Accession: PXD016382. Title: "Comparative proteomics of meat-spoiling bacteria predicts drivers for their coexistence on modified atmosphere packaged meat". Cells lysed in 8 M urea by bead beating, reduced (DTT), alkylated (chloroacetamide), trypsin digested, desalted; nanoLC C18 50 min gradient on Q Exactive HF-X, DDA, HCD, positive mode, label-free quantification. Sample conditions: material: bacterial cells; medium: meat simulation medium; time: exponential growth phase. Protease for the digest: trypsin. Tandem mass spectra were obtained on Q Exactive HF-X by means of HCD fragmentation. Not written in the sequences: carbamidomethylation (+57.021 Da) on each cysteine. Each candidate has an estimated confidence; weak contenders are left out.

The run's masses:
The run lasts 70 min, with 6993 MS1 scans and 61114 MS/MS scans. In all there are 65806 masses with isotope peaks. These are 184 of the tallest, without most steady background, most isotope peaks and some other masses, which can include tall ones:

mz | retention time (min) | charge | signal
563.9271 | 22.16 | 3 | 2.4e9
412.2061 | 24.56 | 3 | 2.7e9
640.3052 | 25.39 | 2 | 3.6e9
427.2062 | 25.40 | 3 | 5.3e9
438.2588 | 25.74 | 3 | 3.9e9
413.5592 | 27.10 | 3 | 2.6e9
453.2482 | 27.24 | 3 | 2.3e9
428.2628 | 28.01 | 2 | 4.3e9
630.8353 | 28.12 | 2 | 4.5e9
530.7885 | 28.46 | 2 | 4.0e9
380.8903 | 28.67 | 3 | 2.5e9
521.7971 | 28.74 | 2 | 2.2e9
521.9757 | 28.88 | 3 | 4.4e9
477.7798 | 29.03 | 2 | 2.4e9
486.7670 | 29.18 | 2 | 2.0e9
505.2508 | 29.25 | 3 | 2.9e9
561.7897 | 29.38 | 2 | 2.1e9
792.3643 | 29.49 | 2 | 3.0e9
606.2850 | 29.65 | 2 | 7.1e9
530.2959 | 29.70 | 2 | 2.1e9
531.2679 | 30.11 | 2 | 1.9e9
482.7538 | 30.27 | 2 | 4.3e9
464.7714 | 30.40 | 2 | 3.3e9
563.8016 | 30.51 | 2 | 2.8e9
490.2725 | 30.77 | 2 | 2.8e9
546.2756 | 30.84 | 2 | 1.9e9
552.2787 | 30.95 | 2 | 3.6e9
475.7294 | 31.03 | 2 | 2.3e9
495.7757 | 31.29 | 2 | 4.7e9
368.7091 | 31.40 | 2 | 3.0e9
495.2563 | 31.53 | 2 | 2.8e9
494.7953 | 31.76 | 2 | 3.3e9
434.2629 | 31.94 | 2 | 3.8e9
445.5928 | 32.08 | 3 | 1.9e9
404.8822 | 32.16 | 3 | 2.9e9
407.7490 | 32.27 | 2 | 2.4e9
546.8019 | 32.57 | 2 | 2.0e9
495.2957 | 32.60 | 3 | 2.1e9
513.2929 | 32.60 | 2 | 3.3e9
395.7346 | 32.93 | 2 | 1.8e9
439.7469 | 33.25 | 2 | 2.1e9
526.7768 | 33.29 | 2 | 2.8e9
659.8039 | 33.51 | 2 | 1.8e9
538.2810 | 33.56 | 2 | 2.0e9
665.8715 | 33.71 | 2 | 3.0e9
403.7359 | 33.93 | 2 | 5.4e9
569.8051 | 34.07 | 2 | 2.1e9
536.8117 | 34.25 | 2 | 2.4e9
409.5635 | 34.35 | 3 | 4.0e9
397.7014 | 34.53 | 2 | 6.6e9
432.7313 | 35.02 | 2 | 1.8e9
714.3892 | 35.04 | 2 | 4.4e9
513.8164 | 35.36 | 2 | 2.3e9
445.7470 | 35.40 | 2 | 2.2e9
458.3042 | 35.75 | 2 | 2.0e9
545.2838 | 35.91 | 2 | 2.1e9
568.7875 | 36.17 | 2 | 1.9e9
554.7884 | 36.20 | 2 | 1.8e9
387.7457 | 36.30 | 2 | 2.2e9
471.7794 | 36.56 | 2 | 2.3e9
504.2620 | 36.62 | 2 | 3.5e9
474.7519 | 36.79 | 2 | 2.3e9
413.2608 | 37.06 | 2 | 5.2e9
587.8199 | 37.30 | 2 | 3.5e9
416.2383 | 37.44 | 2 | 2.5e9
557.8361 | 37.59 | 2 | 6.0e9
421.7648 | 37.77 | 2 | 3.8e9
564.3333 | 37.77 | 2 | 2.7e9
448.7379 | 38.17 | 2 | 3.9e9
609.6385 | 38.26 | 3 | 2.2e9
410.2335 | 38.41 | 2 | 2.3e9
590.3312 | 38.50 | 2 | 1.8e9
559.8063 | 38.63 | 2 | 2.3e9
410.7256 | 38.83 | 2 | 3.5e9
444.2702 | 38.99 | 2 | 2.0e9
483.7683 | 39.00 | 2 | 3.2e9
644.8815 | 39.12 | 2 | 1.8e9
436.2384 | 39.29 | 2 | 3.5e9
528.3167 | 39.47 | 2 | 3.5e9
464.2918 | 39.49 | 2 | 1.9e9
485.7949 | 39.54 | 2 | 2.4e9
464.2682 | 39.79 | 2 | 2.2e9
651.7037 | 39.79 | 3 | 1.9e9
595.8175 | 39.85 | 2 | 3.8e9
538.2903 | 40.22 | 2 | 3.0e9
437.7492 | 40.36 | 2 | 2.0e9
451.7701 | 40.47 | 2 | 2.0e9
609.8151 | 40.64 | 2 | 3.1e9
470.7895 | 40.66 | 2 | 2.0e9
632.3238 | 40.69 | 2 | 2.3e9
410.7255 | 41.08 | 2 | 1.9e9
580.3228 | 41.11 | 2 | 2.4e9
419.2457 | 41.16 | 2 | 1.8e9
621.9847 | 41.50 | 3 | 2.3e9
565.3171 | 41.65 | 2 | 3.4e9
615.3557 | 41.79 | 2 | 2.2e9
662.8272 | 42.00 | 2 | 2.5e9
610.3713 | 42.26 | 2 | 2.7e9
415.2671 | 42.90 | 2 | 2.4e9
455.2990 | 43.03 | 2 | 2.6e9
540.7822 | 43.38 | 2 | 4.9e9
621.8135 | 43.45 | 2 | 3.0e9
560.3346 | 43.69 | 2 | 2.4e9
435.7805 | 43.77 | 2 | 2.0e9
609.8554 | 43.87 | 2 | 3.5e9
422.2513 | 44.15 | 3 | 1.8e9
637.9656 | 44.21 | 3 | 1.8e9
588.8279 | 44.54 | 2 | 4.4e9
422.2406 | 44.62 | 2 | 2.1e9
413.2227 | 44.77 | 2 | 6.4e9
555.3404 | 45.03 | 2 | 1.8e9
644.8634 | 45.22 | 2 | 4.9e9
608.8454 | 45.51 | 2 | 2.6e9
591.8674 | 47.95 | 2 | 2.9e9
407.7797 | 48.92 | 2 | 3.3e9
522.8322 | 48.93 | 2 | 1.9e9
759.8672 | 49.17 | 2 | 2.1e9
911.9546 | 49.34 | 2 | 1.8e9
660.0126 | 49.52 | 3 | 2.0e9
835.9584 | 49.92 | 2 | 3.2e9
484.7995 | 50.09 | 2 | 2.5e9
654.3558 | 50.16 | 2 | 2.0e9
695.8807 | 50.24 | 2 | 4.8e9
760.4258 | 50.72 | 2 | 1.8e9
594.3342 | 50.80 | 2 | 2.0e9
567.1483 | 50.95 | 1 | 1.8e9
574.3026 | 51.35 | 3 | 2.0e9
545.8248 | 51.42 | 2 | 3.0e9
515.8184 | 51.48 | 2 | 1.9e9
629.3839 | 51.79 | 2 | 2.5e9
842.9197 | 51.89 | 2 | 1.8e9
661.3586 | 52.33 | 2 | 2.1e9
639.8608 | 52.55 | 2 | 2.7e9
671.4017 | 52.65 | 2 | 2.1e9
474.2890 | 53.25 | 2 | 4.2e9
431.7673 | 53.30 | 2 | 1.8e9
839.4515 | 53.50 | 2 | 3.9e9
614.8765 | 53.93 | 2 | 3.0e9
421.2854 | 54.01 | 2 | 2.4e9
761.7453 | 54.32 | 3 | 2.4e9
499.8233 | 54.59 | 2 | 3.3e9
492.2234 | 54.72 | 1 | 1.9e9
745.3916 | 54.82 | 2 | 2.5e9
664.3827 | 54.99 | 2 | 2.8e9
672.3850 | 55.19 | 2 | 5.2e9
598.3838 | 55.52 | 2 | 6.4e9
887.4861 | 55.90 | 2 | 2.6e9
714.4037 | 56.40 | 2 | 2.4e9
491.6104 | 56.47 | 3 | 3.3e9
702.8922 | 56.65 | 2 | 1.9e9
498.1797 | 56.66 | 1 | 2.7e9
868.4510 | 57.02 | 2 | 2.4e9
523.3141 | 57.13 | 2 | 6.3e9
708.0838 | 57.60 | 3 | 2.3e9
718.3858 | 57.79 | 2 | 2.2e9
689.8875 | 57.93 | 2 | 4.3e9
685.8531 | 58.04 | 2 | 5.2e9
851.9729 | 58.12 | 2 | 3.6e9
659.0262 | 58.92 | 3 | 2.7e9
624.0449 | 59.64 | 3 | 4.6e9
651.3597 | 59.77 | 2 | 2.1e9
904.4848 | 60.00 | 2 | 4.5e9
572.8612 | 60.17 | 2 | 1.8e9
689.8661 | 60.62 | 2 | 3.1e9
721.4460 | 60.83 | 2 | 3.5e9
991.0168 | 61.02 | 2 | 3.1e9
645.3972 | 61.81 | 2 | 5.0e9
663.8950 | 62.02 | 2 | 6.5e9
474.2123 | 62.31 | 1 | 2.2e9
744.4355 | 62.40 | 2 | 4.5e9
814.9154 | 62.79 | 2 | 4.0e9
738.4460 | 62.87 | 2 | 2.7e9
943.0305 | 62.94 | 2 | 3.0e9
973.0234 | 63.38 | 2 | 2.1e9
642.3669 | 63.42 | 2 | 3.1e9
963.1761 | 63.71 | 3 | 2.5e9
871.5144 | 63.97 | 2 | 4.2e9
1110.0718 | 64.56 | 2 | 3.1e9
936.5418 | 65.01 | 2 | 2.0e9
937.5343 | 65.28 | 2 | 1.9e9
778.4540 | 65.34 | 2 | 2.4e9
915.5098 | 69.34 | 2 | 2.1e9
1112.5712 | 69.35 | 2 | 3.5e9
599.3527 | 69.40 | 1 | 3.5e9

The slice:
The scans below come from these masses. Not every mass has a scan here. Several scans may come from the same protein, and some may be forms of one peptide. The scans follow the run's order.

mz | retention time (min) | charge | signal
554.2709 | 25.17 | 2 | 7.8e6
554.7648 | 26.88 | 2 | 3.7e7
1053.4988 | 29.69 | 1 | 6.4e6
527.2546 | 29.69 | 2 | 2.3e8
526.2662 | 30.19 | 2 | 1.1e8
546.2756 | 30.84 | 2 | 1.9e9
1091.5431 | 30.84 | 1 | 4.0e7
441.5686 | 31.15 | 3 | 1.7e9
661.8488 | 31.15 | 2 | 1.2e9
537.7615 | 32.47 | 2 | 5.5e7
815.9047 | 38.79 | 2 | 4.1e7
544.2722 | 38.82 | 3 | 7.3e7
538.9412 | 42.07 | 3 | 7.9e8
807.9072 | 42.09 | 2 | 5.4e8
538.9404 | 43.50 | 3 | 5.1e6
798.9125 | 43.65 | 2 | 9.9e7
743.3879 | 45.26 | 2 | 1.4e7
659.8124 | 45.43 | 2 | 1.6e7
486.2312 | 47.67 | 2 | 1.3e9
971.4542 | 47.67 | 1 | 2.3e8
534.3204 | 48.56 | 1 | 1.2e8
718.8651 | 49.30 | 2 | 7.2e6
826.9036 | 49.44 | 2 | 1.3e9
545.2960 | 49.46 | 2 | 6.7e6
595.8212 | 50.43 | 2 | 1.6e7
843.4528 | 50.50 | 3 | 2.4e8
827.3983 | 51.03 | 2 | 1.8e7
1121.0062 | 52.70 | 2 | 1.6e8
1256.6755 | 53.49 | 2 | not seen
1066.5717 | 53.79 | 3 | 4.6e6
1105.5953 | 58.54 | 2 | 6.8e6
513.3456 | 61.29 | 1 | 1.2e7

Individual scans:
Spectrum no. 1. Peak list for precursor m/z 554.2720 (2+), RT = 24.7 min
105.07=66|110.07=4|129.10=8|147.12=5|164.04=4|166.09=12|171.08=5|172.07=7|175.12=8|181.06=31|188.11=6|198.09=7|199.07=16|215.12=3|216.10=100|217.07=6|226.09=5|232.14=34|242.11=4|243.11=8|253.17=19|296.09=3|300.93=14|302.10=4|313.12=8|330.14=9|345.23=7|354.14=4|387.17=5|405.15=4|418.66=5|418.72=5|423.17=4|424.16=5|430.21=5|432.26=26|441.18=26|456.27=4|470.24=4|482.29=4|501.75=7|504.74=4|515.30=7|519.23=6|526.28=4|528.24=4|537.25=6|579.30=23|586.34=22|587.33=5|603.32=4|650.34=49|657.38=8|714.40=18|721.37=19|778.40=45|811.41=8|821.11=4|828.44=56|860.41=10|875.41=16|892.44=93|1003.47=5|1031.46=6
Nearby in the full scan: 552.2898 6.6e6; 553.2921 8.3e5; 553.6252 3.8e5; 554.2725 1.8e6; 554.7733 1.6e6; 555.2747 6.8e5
Fragment matches:
y1	175.12
y2	232.14
y3	345.23
y4	432.26
y5	579.30
y6	650.34
y7	721.37
y8	778.40
y9	892.44
b2	216.10
b3	330.14
b4	387.17
y2-NH3	215.12
y5-CH4SO	515.30
y6-CH4SO	586.34
y7-CH4SO	657.38
y8-CH4SO	714.40
y9-CH4SO	828.44
y9-NH3	875.41
y10-NH3	1003.47
y10-H2O++	501.75
b2-H2O	198.09
b2-NH3	199.07
b3-NH3	313.12
b5-NH3	441.18
a2	188.11
NG internal	172.07
QN internal	243.11
Possible sequences:
1. SQNGAAM(ox)SIGR, secure, 99%

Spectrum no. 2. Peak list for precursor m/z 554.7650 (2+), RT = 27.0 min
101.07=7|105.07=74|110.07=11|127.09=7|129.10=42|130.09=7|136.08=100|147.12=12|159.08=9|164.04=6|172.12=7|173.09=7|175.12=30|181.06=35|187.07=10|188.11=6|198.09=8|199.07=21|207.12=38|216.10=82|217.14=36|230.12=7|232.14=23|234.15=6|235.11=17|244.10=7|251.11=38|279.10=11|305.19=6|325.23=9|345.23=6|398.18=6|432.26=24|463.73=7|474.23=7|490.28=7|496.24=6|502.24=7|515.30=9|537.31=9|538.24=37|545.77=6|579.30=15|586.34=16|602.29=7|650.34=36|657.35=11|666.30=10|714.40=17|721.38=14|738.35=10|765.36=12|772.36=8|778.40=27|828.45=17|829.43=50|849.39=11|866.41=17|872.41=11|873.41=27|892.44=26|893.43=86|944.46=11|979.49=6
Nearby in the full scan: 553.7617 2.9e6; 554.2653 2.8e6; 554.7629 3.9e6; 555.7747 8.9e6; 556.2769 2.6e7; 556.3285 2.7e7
Relative to scan 1, this peptide measures about 0.99 Da heavier. Recurring here: scan 1's y1, y2, y3, y4, y5, y6, y7 and y8. Shifted by that mass: that scan's y9 to 893.43.
Fragment matches:
y1	175.12
y2	232.14
y3	345.23
y4	432.26
y5	579.30
y6	650.34
y7	721.38
y8	778.40
y9	893.43
b2	216.10
y5-CH4SO	515.30
y6-CH4SO	586.34
y8-CH4SO	714.40
y10-H2O++	502.24
b2-H2O	198.09
b2-NH3	199.07
a2	188.11
N(deam)GA internal	244.10
Q immonium	101.07
Possible sequences:
1. SQN(deam)GAAM(ox)SIGR, secure, 99%

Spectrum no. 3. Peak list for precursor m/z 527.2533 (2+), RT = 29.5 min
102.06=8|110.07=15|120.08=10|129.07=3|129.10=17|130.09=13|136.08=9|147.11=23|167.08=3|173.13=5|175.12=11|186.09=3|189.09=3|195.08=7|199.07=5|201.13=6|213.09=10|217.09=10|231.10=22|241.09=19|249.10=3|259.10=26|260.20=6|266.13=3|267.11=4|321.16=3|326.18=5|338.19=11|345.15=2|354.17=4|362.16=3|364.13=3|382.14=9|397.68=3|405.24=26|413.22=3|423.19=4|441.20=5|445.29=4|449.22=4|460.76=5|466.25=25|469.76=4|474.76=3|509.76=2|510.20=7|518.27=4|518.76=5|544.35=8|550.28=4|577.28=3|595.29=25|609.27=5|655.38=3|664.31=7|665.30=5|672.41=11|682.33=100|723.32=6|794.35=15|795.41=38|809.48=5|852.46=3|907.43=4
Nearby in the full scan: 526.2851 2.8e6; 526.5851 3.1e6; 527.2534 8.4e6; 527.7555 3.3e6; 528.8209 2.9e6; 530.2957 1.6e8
Fragment matches:
y1	175.12
y2	338.19
y3	466.25
y4	595.29
y5	682.33
y6	795.41
b2	259.10
y2-NH3	321.16
y3-NH3	449.22
y4-H2O	577.28
y5-H2O	664.31
y5-NH3	665.30
y7-NH3	907.43
b2-H2O	241.09
b3-H2O	354.17
b4-H2O	441.20
a1	102.06
a2	231.10
IS-CO internal	173.13
SE-CO internal	189.09
SE-H2O internal	199.07
IS internal	201.13
SE internal	217.09
SEQ internal	345.15
Y immonium	136.08
Possible sequences:
1. EEISEQYR, secure, 99%

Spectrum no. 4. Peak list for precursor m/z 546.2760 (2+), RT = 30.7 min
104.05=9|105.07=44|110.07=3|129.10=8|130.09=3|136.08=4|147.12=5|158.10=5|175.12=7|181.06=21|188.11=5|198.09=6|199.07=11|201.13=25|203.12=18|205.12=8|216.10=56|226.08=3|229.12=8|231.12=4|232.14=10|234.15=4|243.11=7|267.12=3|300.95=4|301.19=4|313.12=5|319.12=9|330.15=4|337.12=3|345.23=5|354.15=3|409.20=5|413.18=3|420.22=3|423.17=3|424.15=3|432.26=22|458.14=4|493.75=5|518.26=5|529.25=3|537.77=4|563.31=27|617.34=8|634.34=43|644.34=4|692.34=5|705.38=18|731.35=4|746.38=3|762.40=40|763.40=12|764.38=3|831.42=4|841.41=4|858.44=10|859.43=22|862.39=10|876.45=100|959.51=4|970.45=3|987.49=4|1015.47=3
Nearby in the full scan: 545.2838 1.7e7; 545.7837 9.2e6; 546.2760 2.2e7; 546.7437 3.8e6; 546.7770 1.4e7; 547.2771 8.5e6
Compared with scan 1, this peptide measures about 15.99 Da lighter. Shared peaks include that scan's b2, b3, y1, y2, y3 and y4. Moved by the same mass: scan 1's y5 to 563.31, y6 to 634.34, y7 to 705.38, y8 to 762.40, y9 to 876.45.
Fragment matches:
y1	175.12
y2	232.14
y3	345.23
y4	432.26
y5	563.31
y6	634.34
y7	705.38
y8	762.40
y9	876.45
b2	216.10
b3	330.15
b6	529.25
y9-H2O	858.44
y10-NH3	987.49
y10-H2O++	493.75
b2-H2O	198.09
b2-NH3	199.07
b3-NH3	313.12
a2	188.11
SI internal	201.13
QN internal	243.11
M immonium	104.05
Possible sequences:
1. SQNGAAMSIGR, secure, 99%

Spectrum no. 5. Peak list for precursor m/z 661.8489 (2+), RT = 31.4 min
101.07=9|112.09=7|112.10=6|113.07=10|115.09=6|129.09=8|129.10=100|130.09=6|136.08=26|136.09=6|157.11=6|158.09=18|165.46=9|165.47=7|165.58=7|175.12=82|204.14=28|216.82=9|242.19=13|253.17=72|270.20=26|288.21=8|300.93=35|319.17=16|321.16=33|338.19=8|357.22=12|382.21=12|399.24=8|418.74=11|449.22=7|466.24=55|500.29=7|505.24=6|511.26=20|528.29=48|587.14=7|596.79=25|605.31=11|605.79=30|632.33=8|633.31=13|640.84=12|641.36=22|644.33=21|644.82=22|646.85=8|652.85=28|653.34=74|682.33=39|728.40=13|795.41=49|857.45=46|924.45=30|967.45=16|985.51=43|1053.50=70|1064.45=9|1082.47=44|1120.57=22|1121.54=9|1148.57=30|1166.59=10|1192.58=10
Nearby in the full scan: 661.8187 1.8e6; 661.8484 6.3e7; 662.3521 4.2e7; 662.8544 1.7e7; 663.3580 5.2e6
Compared with scan 3, the neutral mass is about 269.19 Da heavier. The peaks in common include that scan's y1, y2, y3, y5 and y6. Shifted by that mass: scan 3's b2 to 528.29 (b4 here).
Fragment matches:
y1	175.12
y2	338.19
y3	466.24
y5	682.33
y6	795.41
y7	924.45
y8	1053.50
y9++	605.31
b2	270.20
b3	399.24
b4	528.29
b6	728.40
b7	857.45
b8	985.51
b9	1148.57
y1-NH3	158.09
y2-NH3	321.16
y3-NH3	449.22
y9-NH3	1192.58
y9-NH3++	596.79
b2-NH3	253.17
b3-NH3	382.21
b4-NH3	511.26
a4	500.29
a9	1120.57
prec-H2O++	652.85
prec-NH3++	653.34
Q immonium	101.07
R-NH3 immonium	112.09
Y immonium	136.08
Possible sequences:
1. LREEISEQYR, secure, 99%

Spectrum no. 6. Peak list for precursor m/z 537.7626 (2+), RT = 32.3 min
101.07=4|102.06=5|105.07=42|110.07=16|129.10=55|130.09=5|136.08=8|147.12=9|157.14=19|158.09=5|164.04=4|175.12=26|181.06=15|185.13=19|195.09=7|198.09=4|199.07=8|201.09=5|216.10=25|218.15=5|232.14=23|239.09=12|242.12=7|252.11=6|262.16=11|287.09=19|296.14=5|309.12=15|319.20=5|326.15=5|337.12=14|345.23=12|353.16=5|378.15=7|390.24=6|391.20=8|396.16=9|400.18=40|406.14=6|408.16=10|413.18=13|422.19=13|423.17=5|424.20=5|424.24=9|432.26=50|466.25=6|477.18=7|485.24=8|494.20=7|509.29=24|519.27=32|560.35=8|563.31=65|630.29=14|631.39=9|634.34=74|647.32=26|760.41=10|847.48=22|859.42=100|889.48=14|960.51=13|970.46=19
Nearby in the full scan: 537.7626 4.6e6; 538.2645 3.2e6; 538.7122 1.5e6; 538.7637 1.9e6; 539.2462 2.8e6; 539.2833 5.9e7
Relative to scan 4, the neutral mass is about 17.03 Da lighter. Shared peaks include scan 4's b2, y1, y2, y3, y4, y5 and y6. Shifted by that mass: scan 4's y9 to 859.42.
Fragment matches:
y1	175.12
y2	232.14
y3	345.23
y4	432.26
y5	563.31
y6	634.34
y9	859.42
b2	216.10
y1-NH3	158.09
y10-NH3	970.46
y10-H2O++	485.24
b2-H2O	198.09
b2-NH3	199.07
b5-H2O	423.17
Q immonium	101.07
Possible sequences:
1. SQN(-nh3)GAAMSIGR, favoured, 70%

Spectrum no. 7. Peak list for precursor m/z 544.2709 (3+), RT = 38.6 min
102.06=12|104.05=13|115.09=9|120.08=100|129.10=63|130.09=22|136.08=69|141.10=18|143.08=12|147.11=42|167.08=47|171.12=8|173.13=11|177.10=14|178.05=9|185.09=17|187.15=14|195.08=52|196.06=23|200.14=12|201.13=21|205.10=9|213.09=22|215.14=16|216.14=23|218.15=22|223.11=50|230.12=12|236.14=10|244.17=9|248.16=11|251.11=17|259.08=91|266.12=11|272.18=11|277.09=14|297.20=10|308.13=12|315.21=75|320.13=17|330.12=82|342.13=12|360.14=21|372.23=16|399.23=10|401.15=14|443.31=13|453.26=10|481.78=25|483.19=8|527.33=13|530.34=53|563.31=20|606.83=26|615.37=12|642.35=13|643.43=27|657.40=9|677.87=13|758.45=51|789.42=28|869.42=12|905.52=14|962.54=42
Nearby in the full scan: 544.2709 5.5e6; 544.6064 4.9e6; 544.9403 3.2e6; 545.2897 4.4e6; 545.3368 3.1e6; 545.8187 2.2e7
Fragment matches:
y1	147.11
y2	218.15
y3	315.21
y5	530.34
y6	643.43
y7	758.45
y8	905.52
y8++	453.26
y9	962.54
y9++	481.78
y10++	563.31
y11++	606.83
y12++	642.35
y13++	677.87
b2	277.09
y1-H2O	129.10
y1-NH3	130.09
y2-H2O	200.14
y2-NH3	201.13
y3-H2O	297.20
b2-CH4SO	213.09
b2-H2O	259.08
b3-H2O	330.12
b4-H2O	401.15
a1	102.06
a3	320.13
AA-CO internal	115.09
AA internal	143.08
GF-CO internal	177.10
GF internal	205.10
SK internal	216.14
SY-CO internal	223.11
AAS internal	230.12
SY internal	251.11
SYG internal	308.13
M immonium	104.05
F immonium	120.08
Y immonium	136.08
Possible sequences:
1. EM(ox)AASYGFDISKPAK, secure, 99%

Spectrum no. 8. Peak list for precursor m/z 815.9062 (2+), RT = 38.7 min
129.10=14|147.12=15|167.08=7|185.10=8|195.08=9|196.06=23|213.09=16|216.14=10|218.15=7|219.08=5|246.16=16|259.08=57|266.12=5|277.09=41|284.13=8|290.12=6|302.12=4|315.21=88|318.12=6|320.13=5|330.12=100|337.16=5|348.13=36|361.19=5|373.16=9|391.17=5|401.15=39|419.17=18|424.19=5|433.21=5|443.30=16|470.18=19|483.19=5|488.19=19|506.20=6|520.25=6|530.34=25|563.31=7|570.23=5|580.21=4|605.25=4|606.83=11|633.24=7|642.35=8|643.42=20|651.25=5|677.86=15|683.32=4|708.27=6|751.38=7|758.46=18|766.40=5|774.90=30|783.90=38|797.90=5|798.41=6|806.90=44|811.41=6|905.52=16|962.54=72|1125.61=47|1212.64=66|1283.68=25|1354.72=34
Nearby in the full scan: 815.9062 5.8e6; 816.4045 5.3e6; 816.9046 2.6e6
Same neutral mass as scan 7, at another charge and at about the same time. The peaks in common include that scan's y6, y7, y8, y9, y10++, y11++, y12++ and y13++.
Fragment matches:
y1	147.12
y2	218.15
y3	315.21
y4	443.30
y5	530.34
y6	643.42
y7	758.46
y8	905.52
y9	962.54
y10	1125.61
y10++	563.31
y11	1212.64
y11++	606.83
y12	1283.68
y12++	642.35
y13	1354.72
y13++	677.86
y14++	751.38
b2	277.09
b3	348.13
b4	419.17
b5	506.20
y1-H2O	129.10
b2-CH4SO	213.09
b2-H2O	259.08
b3-CH4SO	284.13
b3-H2O	330.12
b4-H2O	401.15
b5-H2O	488.19
b6-H2O	651.25
b7-H2O	708.27
a3	320.13
a4	391.17
prec-CH4SO++	783.90
prec-H2O++	806.90
SK internal	216.14
M(ox)A internal	219.08
M(ox)AA internal	290.12
GFDI internal	433.21
YGFD internal	483.19
Possible sequences:
1. EM(ox)AASYGFDISKPAK, secure, 99%

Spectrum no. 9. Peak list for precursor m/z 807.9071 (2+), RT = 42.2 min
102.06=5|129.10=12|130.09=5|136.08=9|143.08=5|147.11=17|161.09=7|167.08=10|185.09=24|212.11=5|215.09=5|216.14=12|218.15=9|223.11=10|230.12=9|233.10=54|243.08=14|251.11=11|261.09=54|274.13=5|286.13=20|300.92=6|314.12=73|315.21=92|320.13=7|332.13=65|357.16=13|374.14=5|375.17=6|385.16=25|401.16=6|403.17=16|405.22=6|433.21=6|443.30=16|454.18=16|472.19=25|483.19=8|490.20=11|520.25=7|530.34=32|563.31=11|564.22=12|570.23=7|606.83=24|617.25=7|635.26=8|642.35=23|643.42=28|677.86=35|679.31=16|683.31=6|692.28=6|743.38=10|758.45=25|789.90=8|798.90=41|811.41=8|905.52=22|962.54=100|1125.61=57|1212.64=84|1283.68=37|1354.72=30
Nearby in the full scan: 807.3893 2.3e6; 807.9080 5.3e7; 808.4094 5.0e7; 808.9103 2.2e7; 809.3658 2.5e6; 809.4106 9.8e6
Relative to scan 7, the neutral mass is about 15.99 Da lighter. Recurring here: that scan's y6, y7, y8, y9, y10++, y11++, y12++ and y13++. Moved by the same mass: that scan's b2 to 261.09.
Fragment matches:
y1	147.11
y2	218.15
y3	315.21
y4	443.30
y5	530.34
y6	643.42
y7	758.45
y8	905.52
y9	962.54
y10	1125.61
y10++	563.31
y11	1212.64
y11++	606.83
y12	1283.68
y12++	642.35
y13	1354.72
y13++	677.86
y14++	743.38
b2	261.09
b3	332.13
b4	403.17
b5	490.20
y1-H2O	129.10
y1-NH3	130.09
b2-H2O	243.08
b3-H2O	314.12
b4-H2O	385.16
b5-H2O	472.19
b6-H2O	635.26
b7-H2O	692.28
a1	102.06
a2	233.10
a4	375.17
prec-H2O++	798.90
AA internal	143.08
AAS-H2O internal	212.11
SK internal	216.14
SY-CO internal	223.11
AAS internal	230.12
SY internal	251.11
MAA internal	274.13
GFD internal	320.13
GFDI internal	433.21
YGFD internal	483.19
Y immonium	136.08
Possible sequences:
1. EMAASYGFDISKPAK, secure, 99%

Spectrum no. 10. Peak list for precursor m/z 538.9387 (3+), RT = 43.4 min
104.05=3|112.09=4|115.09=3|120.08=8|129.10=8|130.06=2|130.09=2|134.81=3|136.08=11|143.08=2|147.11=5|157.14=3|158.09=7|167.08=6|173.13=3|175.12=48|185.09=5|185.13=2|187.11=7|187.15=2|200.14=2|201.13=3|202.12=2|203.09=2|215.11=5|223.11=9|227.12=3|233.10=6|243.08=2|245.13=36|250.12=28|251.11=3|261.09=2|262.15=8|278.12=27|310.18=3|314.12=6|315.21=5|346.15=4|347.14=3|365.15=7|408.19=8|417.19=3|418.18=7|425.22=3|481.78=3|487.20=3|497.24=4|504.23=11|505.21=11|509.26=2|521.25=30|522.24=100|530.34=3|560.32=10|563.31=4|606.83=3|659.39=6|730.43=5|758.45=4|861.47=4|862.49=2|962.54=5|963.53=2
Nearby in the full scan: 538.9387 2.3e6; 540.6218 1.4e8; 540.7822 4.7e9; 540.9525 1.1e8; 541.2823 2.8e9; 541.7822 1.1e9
The same neutral mass as scan 9, in a different charge state. The peaks in common include that scan's b2, y1, y3, y5, y7, y9, y10++ and y11++.
Fragment matches:
y1	147.11
y3	315.21
y5	530.34
y7	758.45
y9	962.54
y9++	481.78
y10++	563.31
y11++	606.83
b2	261.09
y1-H2O	129.10
y1-NH3	130.09
y2-H2O	200.14
y2-NH3	201.13
b2-H2O	243.08
b3-H2O	314.12
a2	233.10
M immonium	104.05
F immonium	120.08
Y immonium	136.08
Possible sequences:
1. EMAASYGFDISKPAK, probable, 90%

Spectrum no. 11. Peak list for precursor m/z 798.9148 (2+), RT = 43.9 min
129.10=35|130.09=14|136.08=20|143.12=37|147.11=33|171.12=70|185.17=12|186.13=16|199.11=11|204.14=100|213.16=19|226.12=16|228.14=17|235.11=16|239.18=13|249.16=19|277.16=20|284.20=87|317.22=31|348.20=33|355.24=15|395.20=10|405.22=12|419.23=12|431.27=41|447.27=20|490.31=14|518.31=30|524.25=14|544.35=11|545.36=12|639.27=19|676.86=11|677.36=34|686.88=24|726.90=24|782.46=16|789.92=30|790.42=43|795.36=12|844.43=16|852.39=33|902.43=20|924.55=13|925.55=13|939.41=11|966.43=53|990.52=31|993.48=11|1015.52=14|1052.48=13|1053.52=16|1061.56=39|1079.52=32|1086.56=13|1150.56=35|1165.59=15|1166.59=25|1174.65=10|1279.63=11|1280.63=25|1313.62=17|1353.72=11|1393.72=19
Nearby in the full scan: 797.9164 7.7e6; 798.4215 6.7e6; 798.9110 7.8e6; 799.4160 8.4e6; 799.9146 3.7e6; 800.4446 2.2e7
Fragment matches:
y1	147.11
y3	395.20
y4	524.25
y5	639.27
y7	795.36
y8	852.39
y9	966.43
y10	1079.52
y11	1150.56
y12	1313.62
b2	171.12
b3	284.20
b4	447.27
b5	518.31
y1-H2O	129.10
y1-NH3	130.09
y9-CH4SO	902.43
y10-CH4SO	1015.52
y11-CH4SO	1086.56
a2	143.12
a5	490.31
LYA internal	348.20
Y immonium	136.08
Possible sequences:
1. AVLYAINGGVDEM(ox)TK, secure, 99%

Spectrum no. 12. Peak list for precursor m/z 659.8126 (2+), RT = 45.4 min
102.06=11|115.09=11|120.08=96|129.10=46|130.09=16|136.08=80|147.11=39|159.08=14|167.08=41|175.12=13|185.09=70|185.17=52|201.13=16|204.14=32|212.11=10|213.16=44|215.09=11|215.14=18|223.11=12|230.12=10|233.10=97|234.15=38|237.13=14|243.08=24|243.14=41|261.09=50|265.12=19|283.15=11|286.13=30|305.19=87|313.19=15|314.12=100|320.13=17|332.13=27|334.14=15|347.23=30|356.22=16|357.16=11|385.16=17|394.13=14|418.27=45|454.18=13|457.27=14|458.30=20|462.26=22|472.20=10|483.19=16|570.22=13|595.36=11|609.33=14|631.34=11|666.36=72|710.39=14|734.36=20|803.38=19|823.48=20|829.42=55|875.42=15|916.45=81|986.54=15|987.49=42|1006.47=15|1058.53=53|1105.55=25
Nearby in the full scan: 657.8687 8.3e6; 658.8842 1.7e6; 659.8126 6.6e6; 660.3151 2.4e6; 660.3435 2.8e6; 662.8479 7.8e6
Compared with scan 10, this peptide measures about 296.18 Da lighter. Shared peaks include that scan's b2 and y1. Moved by the same mass: scan 10's y5 to 234.15 (y2 here), y7 to 462.26 (y4 here), y9 to 666.36 (y6 here).
Fragment matches:
y1	147.11
y2	234.15
y3	347.23
y4	462.26
y5	609.33
y6	666.36
y7	829.42
y8	916.45
y9	987.49
y10	1058.53
b2	261.09
b3	332.13
y1-H2O	129.10
y1-NH3	130.09
b2-H2O	243.08
b3-H2O	314.12
b4-H2O	385.16
b5-H2O	472.20
a1	102.06
a2	233.10
AS internal	159.08
IS internal	201.13
AAS-H2O internal	212.11
AAS internal	230.12
GFD internal	320.13
YGFD internal	483.19
F immonium	120.08
Y immonium	136.08
Possible sequences:
1. EMAASYGFDISK, secure, 99%

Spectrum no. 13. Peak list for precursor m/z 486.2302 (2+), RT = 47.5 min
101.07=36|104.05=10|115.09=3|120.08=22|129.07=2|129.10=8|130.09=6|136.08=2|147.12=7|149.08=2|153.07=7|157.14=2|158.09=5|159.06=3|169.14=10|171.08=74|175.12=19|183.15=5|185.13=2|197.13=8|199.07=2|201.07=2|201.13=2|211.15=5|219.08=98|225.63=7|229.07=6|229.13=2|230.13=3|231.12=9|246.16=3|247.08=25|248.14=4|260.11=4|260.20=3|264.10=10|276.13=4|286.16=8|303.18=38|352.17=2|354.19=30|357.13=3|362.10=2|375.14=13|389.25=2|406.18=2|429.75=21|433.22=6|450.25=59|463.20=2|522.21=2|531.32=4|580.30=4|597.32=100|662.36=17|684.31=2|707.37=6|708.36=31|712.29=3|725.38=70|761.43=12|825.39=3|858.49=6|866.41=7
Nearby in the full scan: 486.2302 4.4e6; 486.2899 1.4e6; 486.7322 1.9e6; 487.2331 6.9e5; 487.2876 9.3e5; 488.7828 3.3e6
Fragment matches:
y1	175.12
y2	246.16
y3	303.18
y4	450.25
y4++	225.63
y5	597.32
y6	725.38
b2	247.08
b3	375.14
b4	522.21
y1-NH3	158.09
y2-NH3	229.13
y3-NH3	286.16
y4-NH3	433.22
y5-NH3	580.30
y6-NH3	708.36
b2-H2O	229.07
b3-H2O	357.13
a2	219.08
GA internal	129.07
MQ internal	260.11
FFG internal	352.17
Q immonium	101.07
M immonium	104.05
F immonium	120.08
Possible sequences:
1. DMQFFGAR, secure, 99%
Further peaks fit a co-eluting peptide: LPVMAALEK, charge 2, m/z 486.29; its peaks: y1 147.12, b2 211.15, y3 389.25, y5 531.32, y6 662.36, y7 761.43

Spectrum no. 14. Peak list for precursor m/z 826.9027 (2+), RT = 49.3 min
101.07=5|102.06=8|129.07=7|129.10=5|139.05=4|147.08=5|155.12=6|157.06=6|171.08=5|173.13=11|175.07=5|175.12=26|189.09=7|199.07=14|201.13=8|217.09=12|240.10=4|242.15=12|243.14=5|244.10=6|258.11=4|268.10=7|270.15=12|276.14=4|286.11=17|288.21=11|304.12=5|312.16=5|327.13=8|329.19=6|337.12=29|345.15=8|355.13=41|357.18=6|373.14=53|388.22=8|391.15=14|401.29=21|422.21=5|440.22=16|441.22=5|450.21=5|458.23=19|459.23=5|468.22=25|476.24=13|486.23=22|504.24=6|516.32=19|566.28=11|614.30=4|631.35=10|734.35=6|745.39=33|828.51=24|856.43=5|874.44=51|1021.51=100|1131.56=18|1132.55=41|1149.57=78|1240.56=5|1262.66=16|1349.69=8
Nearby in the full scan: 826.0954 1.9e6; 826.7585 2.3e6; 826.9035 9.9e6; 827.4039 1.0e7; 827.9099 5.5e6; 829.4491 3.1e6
Fragment matches:
y1	175.12
y2	288.21
y3	401.29
y4	516.32
y5	631.35
y6	745.39
y7	874.44
y8	1021.51
y9	1149.57
y10	1262.66
y11	1349.69
b2	217.09
b3	304.12
b4	391.15
b5	504.24
y7-H2O	856.43
y9-H2O	1131.56
y9-NH3	1132.55
y9-H2O++	566.28
b2-H2O	199.07
b3-H2O	286.11
b4-H2O	373.14
b5-H2O	486.23
a1	102.06
a2	189.09
a5	476.24
SS-CO internal	147.08
SS-H2O internal	157.06
SI-CO internal	173.13
SS internal	175.07
SI internal	201.13
IQ internal	242.15
EN internal	244.10
QF internal	276.14
SIQ internal	329.19
Q immonium	101.07
Possible sequences:
1. ESSSIQFENDDLLR, secure, 99%

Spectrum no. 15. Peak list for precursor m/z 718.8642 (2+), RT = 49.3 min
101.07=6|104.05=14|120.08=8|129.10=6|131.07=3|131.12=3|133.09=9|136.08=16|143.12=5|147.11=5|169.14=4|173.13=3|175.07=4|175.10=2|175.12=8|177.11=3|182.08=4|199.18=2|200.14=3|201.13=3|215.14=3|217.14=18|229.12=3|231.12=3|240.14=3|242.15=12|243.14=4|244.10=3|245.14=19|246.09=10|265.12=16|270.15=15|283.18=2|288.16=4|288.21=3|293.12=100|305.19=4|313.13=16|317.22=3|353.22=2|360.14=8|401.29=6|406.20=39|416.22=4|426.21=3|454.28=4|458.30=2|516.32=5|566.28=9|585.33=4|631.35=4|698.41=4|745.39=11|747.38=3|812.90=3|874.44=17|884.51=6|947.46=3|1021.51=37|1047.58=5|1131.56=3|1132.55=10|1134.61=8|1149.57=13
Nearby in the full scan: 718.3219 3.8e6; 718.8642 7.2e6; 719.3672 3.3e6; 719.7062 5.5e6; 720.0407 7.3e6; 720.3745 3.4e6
Against scan 14, this peptide measures about 216.08 Da lighter. Recurring here: scan 14's y2, y3, y4, y5, y6, y7, y8 and y9. Moved by the same mass: scan 14's b4 to 175.07 (b2 here), b5 to 288.16 (b3 here).
Fragment matches:
y1	175.12
y2	288.21
y3	401.29
y4	516.32
y5	631.35
y6	745.39
y7	874.44
y8	1021.51
y9	1149.57
b2	175.07
b3	288.16
b4	416.22
y9-H2O	1131.56
y9-NH3	1132.55
y9-H2O++	566.28
b3-H2O	270.15
Q immonium	101.07
F immonium	120.08
Possible sequences:
1. SSIQFENDDLLR, secure, 99%

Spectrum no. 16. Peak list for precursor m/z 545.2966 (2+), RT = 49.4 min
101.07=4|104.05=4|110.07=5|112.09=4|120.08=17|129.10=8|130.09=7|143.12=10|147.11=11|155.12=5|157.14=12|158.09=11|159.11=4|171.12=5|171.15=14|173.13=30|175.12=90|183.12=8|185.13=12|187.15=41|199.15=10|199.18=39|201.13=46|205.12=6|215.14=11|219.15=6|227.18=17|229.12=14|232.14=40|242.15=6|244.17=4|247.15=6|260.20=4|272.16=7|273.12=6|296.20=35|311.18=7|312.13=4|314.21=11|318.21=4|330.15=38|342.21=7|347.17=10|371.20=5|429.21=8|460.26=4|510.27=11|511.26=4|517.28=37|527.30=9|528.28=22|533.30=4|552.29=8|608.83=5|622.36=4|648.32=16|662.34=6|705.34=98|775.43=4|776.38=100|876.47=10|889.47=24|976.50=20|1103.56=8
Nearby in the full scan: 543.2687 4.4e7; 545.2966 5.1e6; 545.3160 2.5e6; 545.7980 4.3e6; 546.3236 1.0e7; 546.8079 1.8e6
Fragment matches:
y1	175.12
y2	232.14
y3	347.17
y4	460.26
y5	517.28
y6	648.32
y7	705.34
y8	776.38
y9	889.47
y10	976.50
b2	201.13
b3	314.21
y1-NH3	158.09
y3-NH3	330.15
b2-H2O	183.12
b3-H2O	296.20
a2	173.13
GL-CO internal	143.12
IA-CO internal	157.14
GL internal	171.12
IA internal	185.13
LD internal	229.12
IAG internal	242.15
SIA internal	272.16
M immonium	104.05
R-NH3 immonium	112.09
Possible sequences:
1. LSIAGMGLDGR, secure, 99%

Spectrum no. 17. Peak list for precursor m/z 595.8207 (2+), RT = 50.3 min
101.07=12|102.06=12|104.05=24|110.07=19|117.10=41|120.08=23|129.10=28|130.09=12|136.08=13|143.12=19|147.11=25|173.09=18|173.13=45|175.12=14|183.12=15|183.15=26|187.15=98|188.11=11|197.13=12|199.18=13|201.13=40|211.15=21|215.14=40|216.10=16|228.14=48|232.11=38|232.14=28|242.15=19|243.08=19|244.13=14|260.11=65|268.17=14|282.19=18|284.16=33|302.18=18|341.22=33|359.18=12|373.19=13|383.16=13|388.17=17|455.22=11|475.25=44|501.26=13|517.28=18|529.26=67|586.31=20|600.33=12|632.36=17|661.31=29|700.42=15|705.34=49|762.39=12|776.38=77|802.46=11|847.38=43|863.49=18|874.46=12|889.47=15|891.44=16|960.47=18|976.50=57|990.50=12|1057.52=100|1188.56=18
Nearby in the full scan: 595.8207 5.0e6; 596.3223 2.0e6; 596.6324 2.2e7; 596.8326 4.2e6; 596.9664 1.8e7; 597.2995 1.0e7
Relative to scan 16, this peptide measures about 101.05 Da heavier. Shared peaks include that scan's y1, y2, y5, y7, y8, y9 and y10. Shifted by that mass: scan 16's b2 to 302.18 (b3 here).
Fragment matches:
y1	175.12
y2	232.14
y5	517.28
y7	705.34
y8	776.38
y9	889.47
y10	976.50
b2	215.14
b3	302.18
b2-H2O	197.13
b3-H2O	284.16
a2	187.15
IAG internal	242.15
AGM internal	260.11
GMGL internal	359.18
IAGM internal	373.19
M immonium	104.05
Possible sequences:
1. TLSIAGMGLDGR, secure, 99%

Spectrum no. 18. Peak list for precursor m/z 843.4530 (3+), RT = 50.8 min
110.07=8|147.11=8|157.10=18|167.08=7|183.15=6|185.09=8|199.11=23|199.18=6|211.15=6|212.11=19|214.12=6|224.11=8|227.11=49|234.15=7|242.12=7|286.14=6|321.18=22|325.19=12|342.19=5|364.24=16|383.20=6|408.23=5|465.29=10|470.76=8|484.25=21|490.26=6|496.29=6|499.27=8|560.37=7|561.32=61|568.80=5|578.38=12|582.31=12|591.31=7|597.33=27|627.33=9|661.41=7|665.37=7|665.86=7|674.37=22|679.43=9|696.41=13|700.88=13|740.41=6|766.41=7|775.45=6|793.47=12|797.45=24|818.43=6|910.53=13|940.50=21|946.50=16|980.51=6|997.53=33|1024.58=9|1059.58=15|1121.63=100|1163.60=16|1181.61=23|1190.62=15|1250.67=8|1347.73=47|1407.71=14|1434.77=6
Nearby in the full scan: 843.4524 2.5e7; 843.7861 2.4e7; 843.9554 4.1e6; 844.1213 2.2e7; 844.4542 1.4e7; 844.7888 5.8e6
Fragment matches:
y1	147.11
y2	234.15
y3	321.18
y4	484.25
y5	597.33
y6	696.41
y7	797.45
y8	910.53
y9	1024.58
y10	1121.63
y10++	561.32
y11	1250.67
y12	1347.73
y12++	674.37
y13	1434.77
y14++	766.41
b3	364.24
b4	465.29
b5	578.38
b6	679.43
b7	793.47
b8	940.50
b8++	470.76
b9	997.53
b9++	499.27
b11	1181.61
b11++	591.31
b13	1407.71
y12-H2O++	665.37
y12-NH3++	665.86
b5-H2O	560.37
b6-H2O	661.41
b7-H2O	775.45
b9-NH3	980.51
b9-H2O++	490.26
b11-H2O	1163.60
b11-H2O++	582.31
a2	199.18
PS-CO internal	157.10
PS-H2O internal	167.08
PS internal	185.09
PE-CO internal	199.11
PN internal	212.11
GPS-H2O internal	224.11
PE internal	227.11
GPS internal	242.12
PNL internal	325.19
H immonium	110.07
Possible sequences:
1. ILHTLTNM(ox)GPSPEPNLTVLYSSK, secure, 99%

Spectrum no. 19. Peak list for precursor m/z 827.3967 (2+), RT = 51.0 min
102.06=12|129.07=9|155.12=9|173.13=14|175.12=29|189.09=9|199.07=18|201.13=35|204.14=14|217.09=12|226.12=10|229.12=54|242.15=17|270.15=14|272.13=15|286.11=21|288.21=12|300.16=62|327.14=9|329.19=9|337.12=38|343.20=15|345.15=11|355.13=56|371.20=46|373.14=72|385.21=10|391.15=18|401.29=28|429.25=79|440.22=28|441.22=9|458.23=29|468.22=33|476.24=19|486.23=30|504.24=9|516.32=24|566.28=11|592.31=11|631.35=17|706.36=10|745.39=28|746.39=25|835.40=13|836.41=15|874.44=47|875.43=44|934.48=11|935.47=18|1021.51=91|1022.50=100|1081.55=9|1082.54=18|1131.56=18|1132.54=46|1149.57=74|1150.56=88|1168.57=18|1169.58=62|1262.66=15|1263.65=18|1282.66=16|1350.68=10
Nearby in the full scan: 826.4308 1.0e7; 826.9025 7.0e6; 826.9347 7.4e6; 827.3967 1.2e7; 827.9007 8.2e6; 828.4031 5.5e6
Fragment matches:
y1	175.12
y2	288.21
y3	401.29
y4	516.32
y5	631.35
y6	745.39
y7	874.44
y8	1021.51
y9	1149.57
y10	1262.66
b2	217.09
b4	391.15
b5	504.24
y9-H2O	1131.56
y9-NH3	1132.54
y9-H2O++	566.28
b2-H2O	199.07
b3-H2O	286.11
b4-H2O	373.14
b5-H2O	486.23
a1	102.06
a2	189.09
a5	476.24
SIQ internal	329.19
Possible sequences:
1. ESSSIQFENDDLLR picked at isotope +1, uncertain, 40%
2. ESSSIQ(deam)FENDDLLR, outside chance, 30%
3. ESSSIQFEN(deam)DDLLR, outside chance, 20%

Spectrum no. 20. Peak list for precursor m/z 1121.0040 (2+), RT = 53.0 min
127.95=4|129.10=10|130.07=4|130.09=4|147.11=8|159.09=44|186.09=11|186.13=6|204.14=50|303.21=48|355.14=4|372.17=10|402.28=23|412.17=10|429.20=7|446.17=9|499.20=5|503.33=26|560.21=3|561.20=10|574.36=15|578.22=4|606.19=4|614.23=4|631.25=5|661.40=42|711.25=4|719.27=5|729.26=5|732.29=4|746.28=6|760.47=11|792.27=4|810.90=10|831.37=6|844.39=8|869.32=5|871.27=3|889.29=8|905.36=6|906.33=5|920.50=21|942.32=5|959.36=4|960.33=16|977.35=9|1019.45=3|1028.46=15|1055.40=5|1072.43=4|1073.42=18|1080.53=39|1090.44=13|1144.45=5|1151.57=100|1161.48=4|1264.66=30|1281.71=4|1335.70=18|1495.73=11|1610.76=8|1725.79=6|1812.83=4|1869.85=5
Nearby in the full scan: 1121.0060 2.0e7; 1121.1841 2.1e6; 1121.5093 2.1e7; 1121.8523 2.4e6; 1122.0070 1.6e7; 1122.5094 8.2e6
Fragment matches:
y1	147.11
y2	204.14
y3	303.21
y4	402.28
y5	503.33
y6	574.36
y7	661.40
y8	760.47
y9	920.50
y10	1080.53
y11	1151.57
y12	1264.66
y13	1335.70
y14	1495.73
y15	1610.76
y16	1725.79
y17	1812.83
y18	1869.85
y19++	1028.46
b2	186.09
b3	372.17
b4	429.20
b6	631.25
b7	746.28
b8	906.33
b9	977.35
b10	1090.44
b11	1161.48
y1-H2O	129.10
y1-NH3	130.09
y2-H2O	186.13
y19-H2O++	1019.45
b3-NH3	355.14
b4-NH3	412.17
b5-NH3	499.20
b6-NH3	614.23
b7-NH3	729.26
b8-NH3	889.29
b9-NH3	960.33
b10-H2O	1072.43
b10-NH3	1073.42
b11-NH3	1144.45
WGSD internal	446.17
W immonium	159.09
Possible sequences:
1. ANWGSDDCAIACCVSATVVGK, secure, 98%

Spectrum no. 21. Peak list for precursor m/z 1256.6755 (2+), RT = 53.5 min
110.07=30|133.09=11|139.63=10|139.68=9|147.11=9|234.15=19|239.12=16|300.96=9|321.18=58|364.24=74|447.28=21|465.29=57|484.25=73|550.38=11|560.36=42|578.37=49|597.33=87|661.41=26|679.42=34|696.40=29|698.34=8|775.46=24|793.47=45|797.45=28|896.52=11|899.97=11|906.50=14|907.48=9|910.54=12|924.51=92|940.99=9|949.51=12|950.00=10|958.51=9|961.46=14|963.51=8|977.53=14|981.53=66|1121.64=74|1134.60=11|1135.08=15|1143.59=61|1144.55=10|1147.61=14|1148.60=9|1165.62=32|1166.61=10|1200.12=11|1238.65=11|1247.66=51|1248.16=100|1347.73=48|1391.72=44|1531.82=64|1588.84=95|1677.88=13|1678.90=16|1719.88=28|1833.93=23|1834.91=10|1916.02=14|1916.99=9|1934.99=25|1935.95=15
Against scan 18, the neutral mass is about 16.00 Da lighter. Recurring here: that scan's y3, y4, y5, y6, y7, y8, y10 and y12. Shifted by that mass: scan 18's b8 to 924.51, b9 to 981.53, b11 to 1165.62, b13 to 1391.72.
Fragment matches:
y1	147.11
y2	234.15
y3	321.18
y4	484.25
y5	597.33
y6	696.40
y7	797.45
y8	910.54
y10	1121.64
y12	1347.73
y14	1531.82
y15	1588.84
y16	1719.88
y17	1833.93
y18	1934.99
y21++	1143.59
b3	364.24
b4	465.29
b5	578.37
b6	679.42
b7	793.47
b8	924.51
b9	981.53
b11	1165.62
b13	1391.72
b18	1916.02
b18++	958.51
y21-NH3++	1135.08
b4-H2O	447.28
b5-H2O	560.36
b6-H2O	661.41
b7-H2O	775.46
b8-H2O	906.50
b8-NH3	907.48
b9-H2O	963.51
b11-H2O	1147.61
b11-NH3	1148.60
b17-H2O++	899.97
b18-H2O++	949.51
b18-NH3++	950.00
a5	550.38
a8	896.52
prec-H2O++	1247.66
prec-NH3++	1248.16
HT internal	239.12
H immonium	110.07
Possible sequences:
1. ILHTLTNMGPSPEPNLTVLYSSK, secure, 99%

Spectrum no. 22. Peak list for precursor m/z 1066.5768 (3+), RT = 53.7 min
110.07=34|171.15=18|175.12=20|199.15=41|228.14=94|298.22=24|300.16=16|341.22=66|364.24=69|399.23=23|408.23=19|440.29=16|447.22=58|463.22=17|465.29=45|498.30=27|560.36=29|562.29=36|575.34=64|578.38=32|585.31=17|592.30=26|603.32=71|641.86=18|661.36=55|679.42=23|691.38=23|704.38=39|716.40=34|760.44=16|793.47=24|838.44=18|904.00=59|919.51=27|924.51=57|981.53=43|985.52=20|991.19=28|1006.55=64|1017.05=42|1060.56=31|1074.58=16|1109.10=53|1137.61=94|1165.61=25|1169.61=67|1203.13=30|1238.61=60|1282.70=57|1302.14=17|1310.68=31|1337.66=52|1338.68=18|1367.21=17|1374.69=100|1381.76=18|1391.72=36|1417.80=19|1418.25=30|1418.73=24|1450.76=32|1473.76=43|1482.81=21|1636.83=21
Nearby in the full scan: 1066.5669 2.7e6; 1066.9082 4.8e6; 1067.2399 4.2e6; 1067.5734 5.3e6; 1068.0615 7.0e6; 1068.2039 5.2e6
Relative to scan 21, this peptide measures about 685.37 Da heavier. Shared peaks include scan 21's b3, b4, b5, b6, b7, b8, b9 and b13. Moved by the same mass: scan 21's y2 to 919.51 (y8 here), y3 to 1006.55 (y9 here), y4 to 1169.61 (y10 here), y5 to 1282.70 (y11 here), y6 to 1381.76 (y12 here).
Fragment matches:
y1	175.12
y5	575.34
y6	704.38
y8	919.51
y9	1006.55
y10	1169.61
y10++	585.31
y11	1282.70
y11++	641.86
y12	1381.76
y13	1482.81
y16++	904.00
y18++	1017.05
y19++	1060.56
y20++	1109.10
y21++	1137.61
y22++	1203.13
y24++	1310.68
y25++	1367.21
y27+++	991.19
b3	364.24
b4	465.29
b5	578.38
b6	679.42
b7	793.47
b8	924.51
b9	981.53
b13	1391.72
y7-NH3++	408.23
b5-H2O	560.36
b13-NH3	1374.69
NL internal	228.14
H immonium	110.07
Possible sequences:
1. ILHTLTNMGPSPEPNLTVLYSSKEPVGFR, secure, 99%
Further peaks fit a co-eluting peptide: VVVAEYVNGQMNIIGVGNEK, charge 2, m/z 1067.07; its peaks: b2 199.15, b3 298.22, y4 447.22, b5 498.30, y6 603.32, b6 661.36, y7 716.40, b7 760.44, y10 1074.58

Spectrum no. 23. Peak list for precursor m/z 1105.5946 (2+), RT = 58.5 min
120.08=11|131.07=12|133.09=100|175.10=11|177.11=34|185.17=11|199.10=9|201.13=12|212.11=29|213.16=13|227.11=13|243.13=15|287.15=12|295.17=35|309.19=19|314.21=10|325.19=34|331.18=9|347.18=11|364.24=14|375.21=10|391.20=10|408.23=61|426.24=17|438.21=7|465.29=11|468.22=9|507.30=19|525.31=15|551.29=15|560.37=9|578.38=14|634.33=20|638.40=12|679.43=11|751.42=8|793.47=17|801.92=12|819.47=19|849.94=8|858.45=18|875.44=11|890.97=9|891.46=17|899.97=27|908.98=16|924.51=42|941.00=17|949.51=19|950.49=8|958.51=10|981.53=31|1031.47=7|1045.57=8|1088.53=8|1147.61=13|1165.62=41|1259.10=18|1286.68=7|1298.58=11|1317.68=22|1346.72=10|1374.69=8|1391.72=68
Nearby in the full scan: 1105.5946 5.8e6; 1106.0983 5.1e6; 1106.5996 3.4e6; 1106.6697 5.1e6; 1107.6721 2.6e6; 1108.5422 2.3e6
Against scan 21, the neutral mass is about 302.16 Da lighter. Recurring here: that scan's b5, b6, b7, b8, b9, b11, b13 and b18++. Shifted by that mass: scan 21's y5 to 295.17 (y2 here), y10 to 819.47 (y7 here), y12 to 1045.57 (y9 here), y15 to 1286.68 (y12 here).
Fragment matches:
y2	295.17
y7	819.47
y9	1045.57
y12	1286.68
b3	364.24
b4	465.29
b5	578.38
b6	679.43
b7	793.47
b8	924.51
b9	981.53
b11	1165.62
b13	1391.72
b15++	801.92
b16++	858.45
b17++	908.98
b18++	958.51
b5-H2O	560.37
b11-H2O	1147.61
b13-NH3	1374.69
b16-NH3++	849.94
b17-H2O++	899.97
b18-H2O++	949.51
LTV internal	314.21
PNL internal	325.19
PNLT internal	426.24
PEPN internal	438.21
PNLTV internal	525.31
PEPNL internal	551.29
Possible sequences:
1. ILHTLTNMGPSPEPNLTVLY, secure, 99%

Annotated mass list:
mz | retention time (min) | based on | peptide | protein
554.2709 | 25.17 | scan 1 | SQNGAAM(ox)SIGR | pflB
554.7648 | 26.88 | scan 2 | SQN(deam)GAAM(ox)SIGR | pflB
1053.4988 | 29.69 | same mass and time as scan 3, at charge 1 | EEISEQYR | pflB
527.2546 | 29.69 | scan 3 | EEISEQYR | pflB
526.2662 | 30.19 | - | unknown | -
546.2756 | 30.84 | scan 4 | SQNGAAMSIGR | pflB
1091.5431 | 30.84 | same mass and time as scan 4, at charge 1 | SQNGAAMSIGR | pflB
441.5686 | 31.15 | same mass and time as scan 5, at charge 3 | LREEISEQYR | pflB
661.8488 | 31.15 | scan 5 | LREEISEQYR | pflB
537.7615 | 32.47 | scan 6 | SQN(-nh3)GAAMSIGR (uncertain) | pflB, if the peptide is right
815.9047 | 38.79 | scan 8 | EM(ox)AASYGFDISKPAK | pflB
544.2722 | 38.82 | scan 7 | EM(ox)AASYGFDISKPAK | pflB
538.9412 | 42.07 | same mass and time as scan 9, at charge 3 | EMAASYGFDISKPAK | pflB
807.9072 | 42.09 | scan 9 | EMAASYGFDISKPAK | pflB
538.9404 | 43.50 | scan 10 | EMAASYGFDISKPAK | pflB
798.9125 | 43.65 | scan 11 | AVLYAINGGVDEM(ox)TK | pflB
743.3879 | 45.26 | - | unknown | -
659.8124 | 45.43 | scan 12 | EMAASYGFDISK | pflB
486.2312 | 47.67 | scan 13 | DMQFFGAR | pflB
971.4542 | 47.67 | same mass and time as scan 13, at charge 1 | DMQFFGAR | pflB
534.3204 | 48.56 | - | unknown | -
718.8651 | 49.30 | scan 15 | SSIQFENDDLLR | pflB
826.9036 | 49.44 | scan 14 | ESSSIQFENDDLLR | pflB
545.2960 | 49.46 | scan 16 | LSIAGMGLDGR | pflB
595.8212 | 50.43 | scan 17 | TLSIAGMGLDGR | pflB
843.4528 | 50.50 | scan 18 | ILHTLTNM(ox)GPSPEPNLTVLYSSK | pflB
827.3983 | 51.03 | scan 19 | ESSSIQFENDDLLR picked at isotope +1 (modification uncertain) | pflB
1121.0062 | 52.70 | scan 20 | ANWGSDDCAIACCVSATVVGK | pflB
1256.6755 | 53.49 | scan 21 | ILHTLTNMGPSPEPNLTVLYSSK | pflB
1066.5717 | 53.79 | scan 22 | ILHTLTNMGPSPEPNLTVLYSSKEPVGFR | pflB
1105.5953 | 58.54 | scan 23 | ILHTLTNMGPSPEPNLTVLY | pflB
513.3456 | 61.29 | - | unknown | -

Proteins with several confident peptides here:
- Scans 1, 2, 3, 4, 5, 7, 8, 9, 10, 11, 12, 13, 14, 15, 16, 17, 18, 19, 20, 21, 22 and 23: 15 peptides of Formate acetyltransferase (pflB, A0A2R8A076). These scans cover residues 208-217, 224-238, 257-267, 324-335, 345-373, 382-424 and 430-444 of its 748 residues. Scan 6 may belong here too.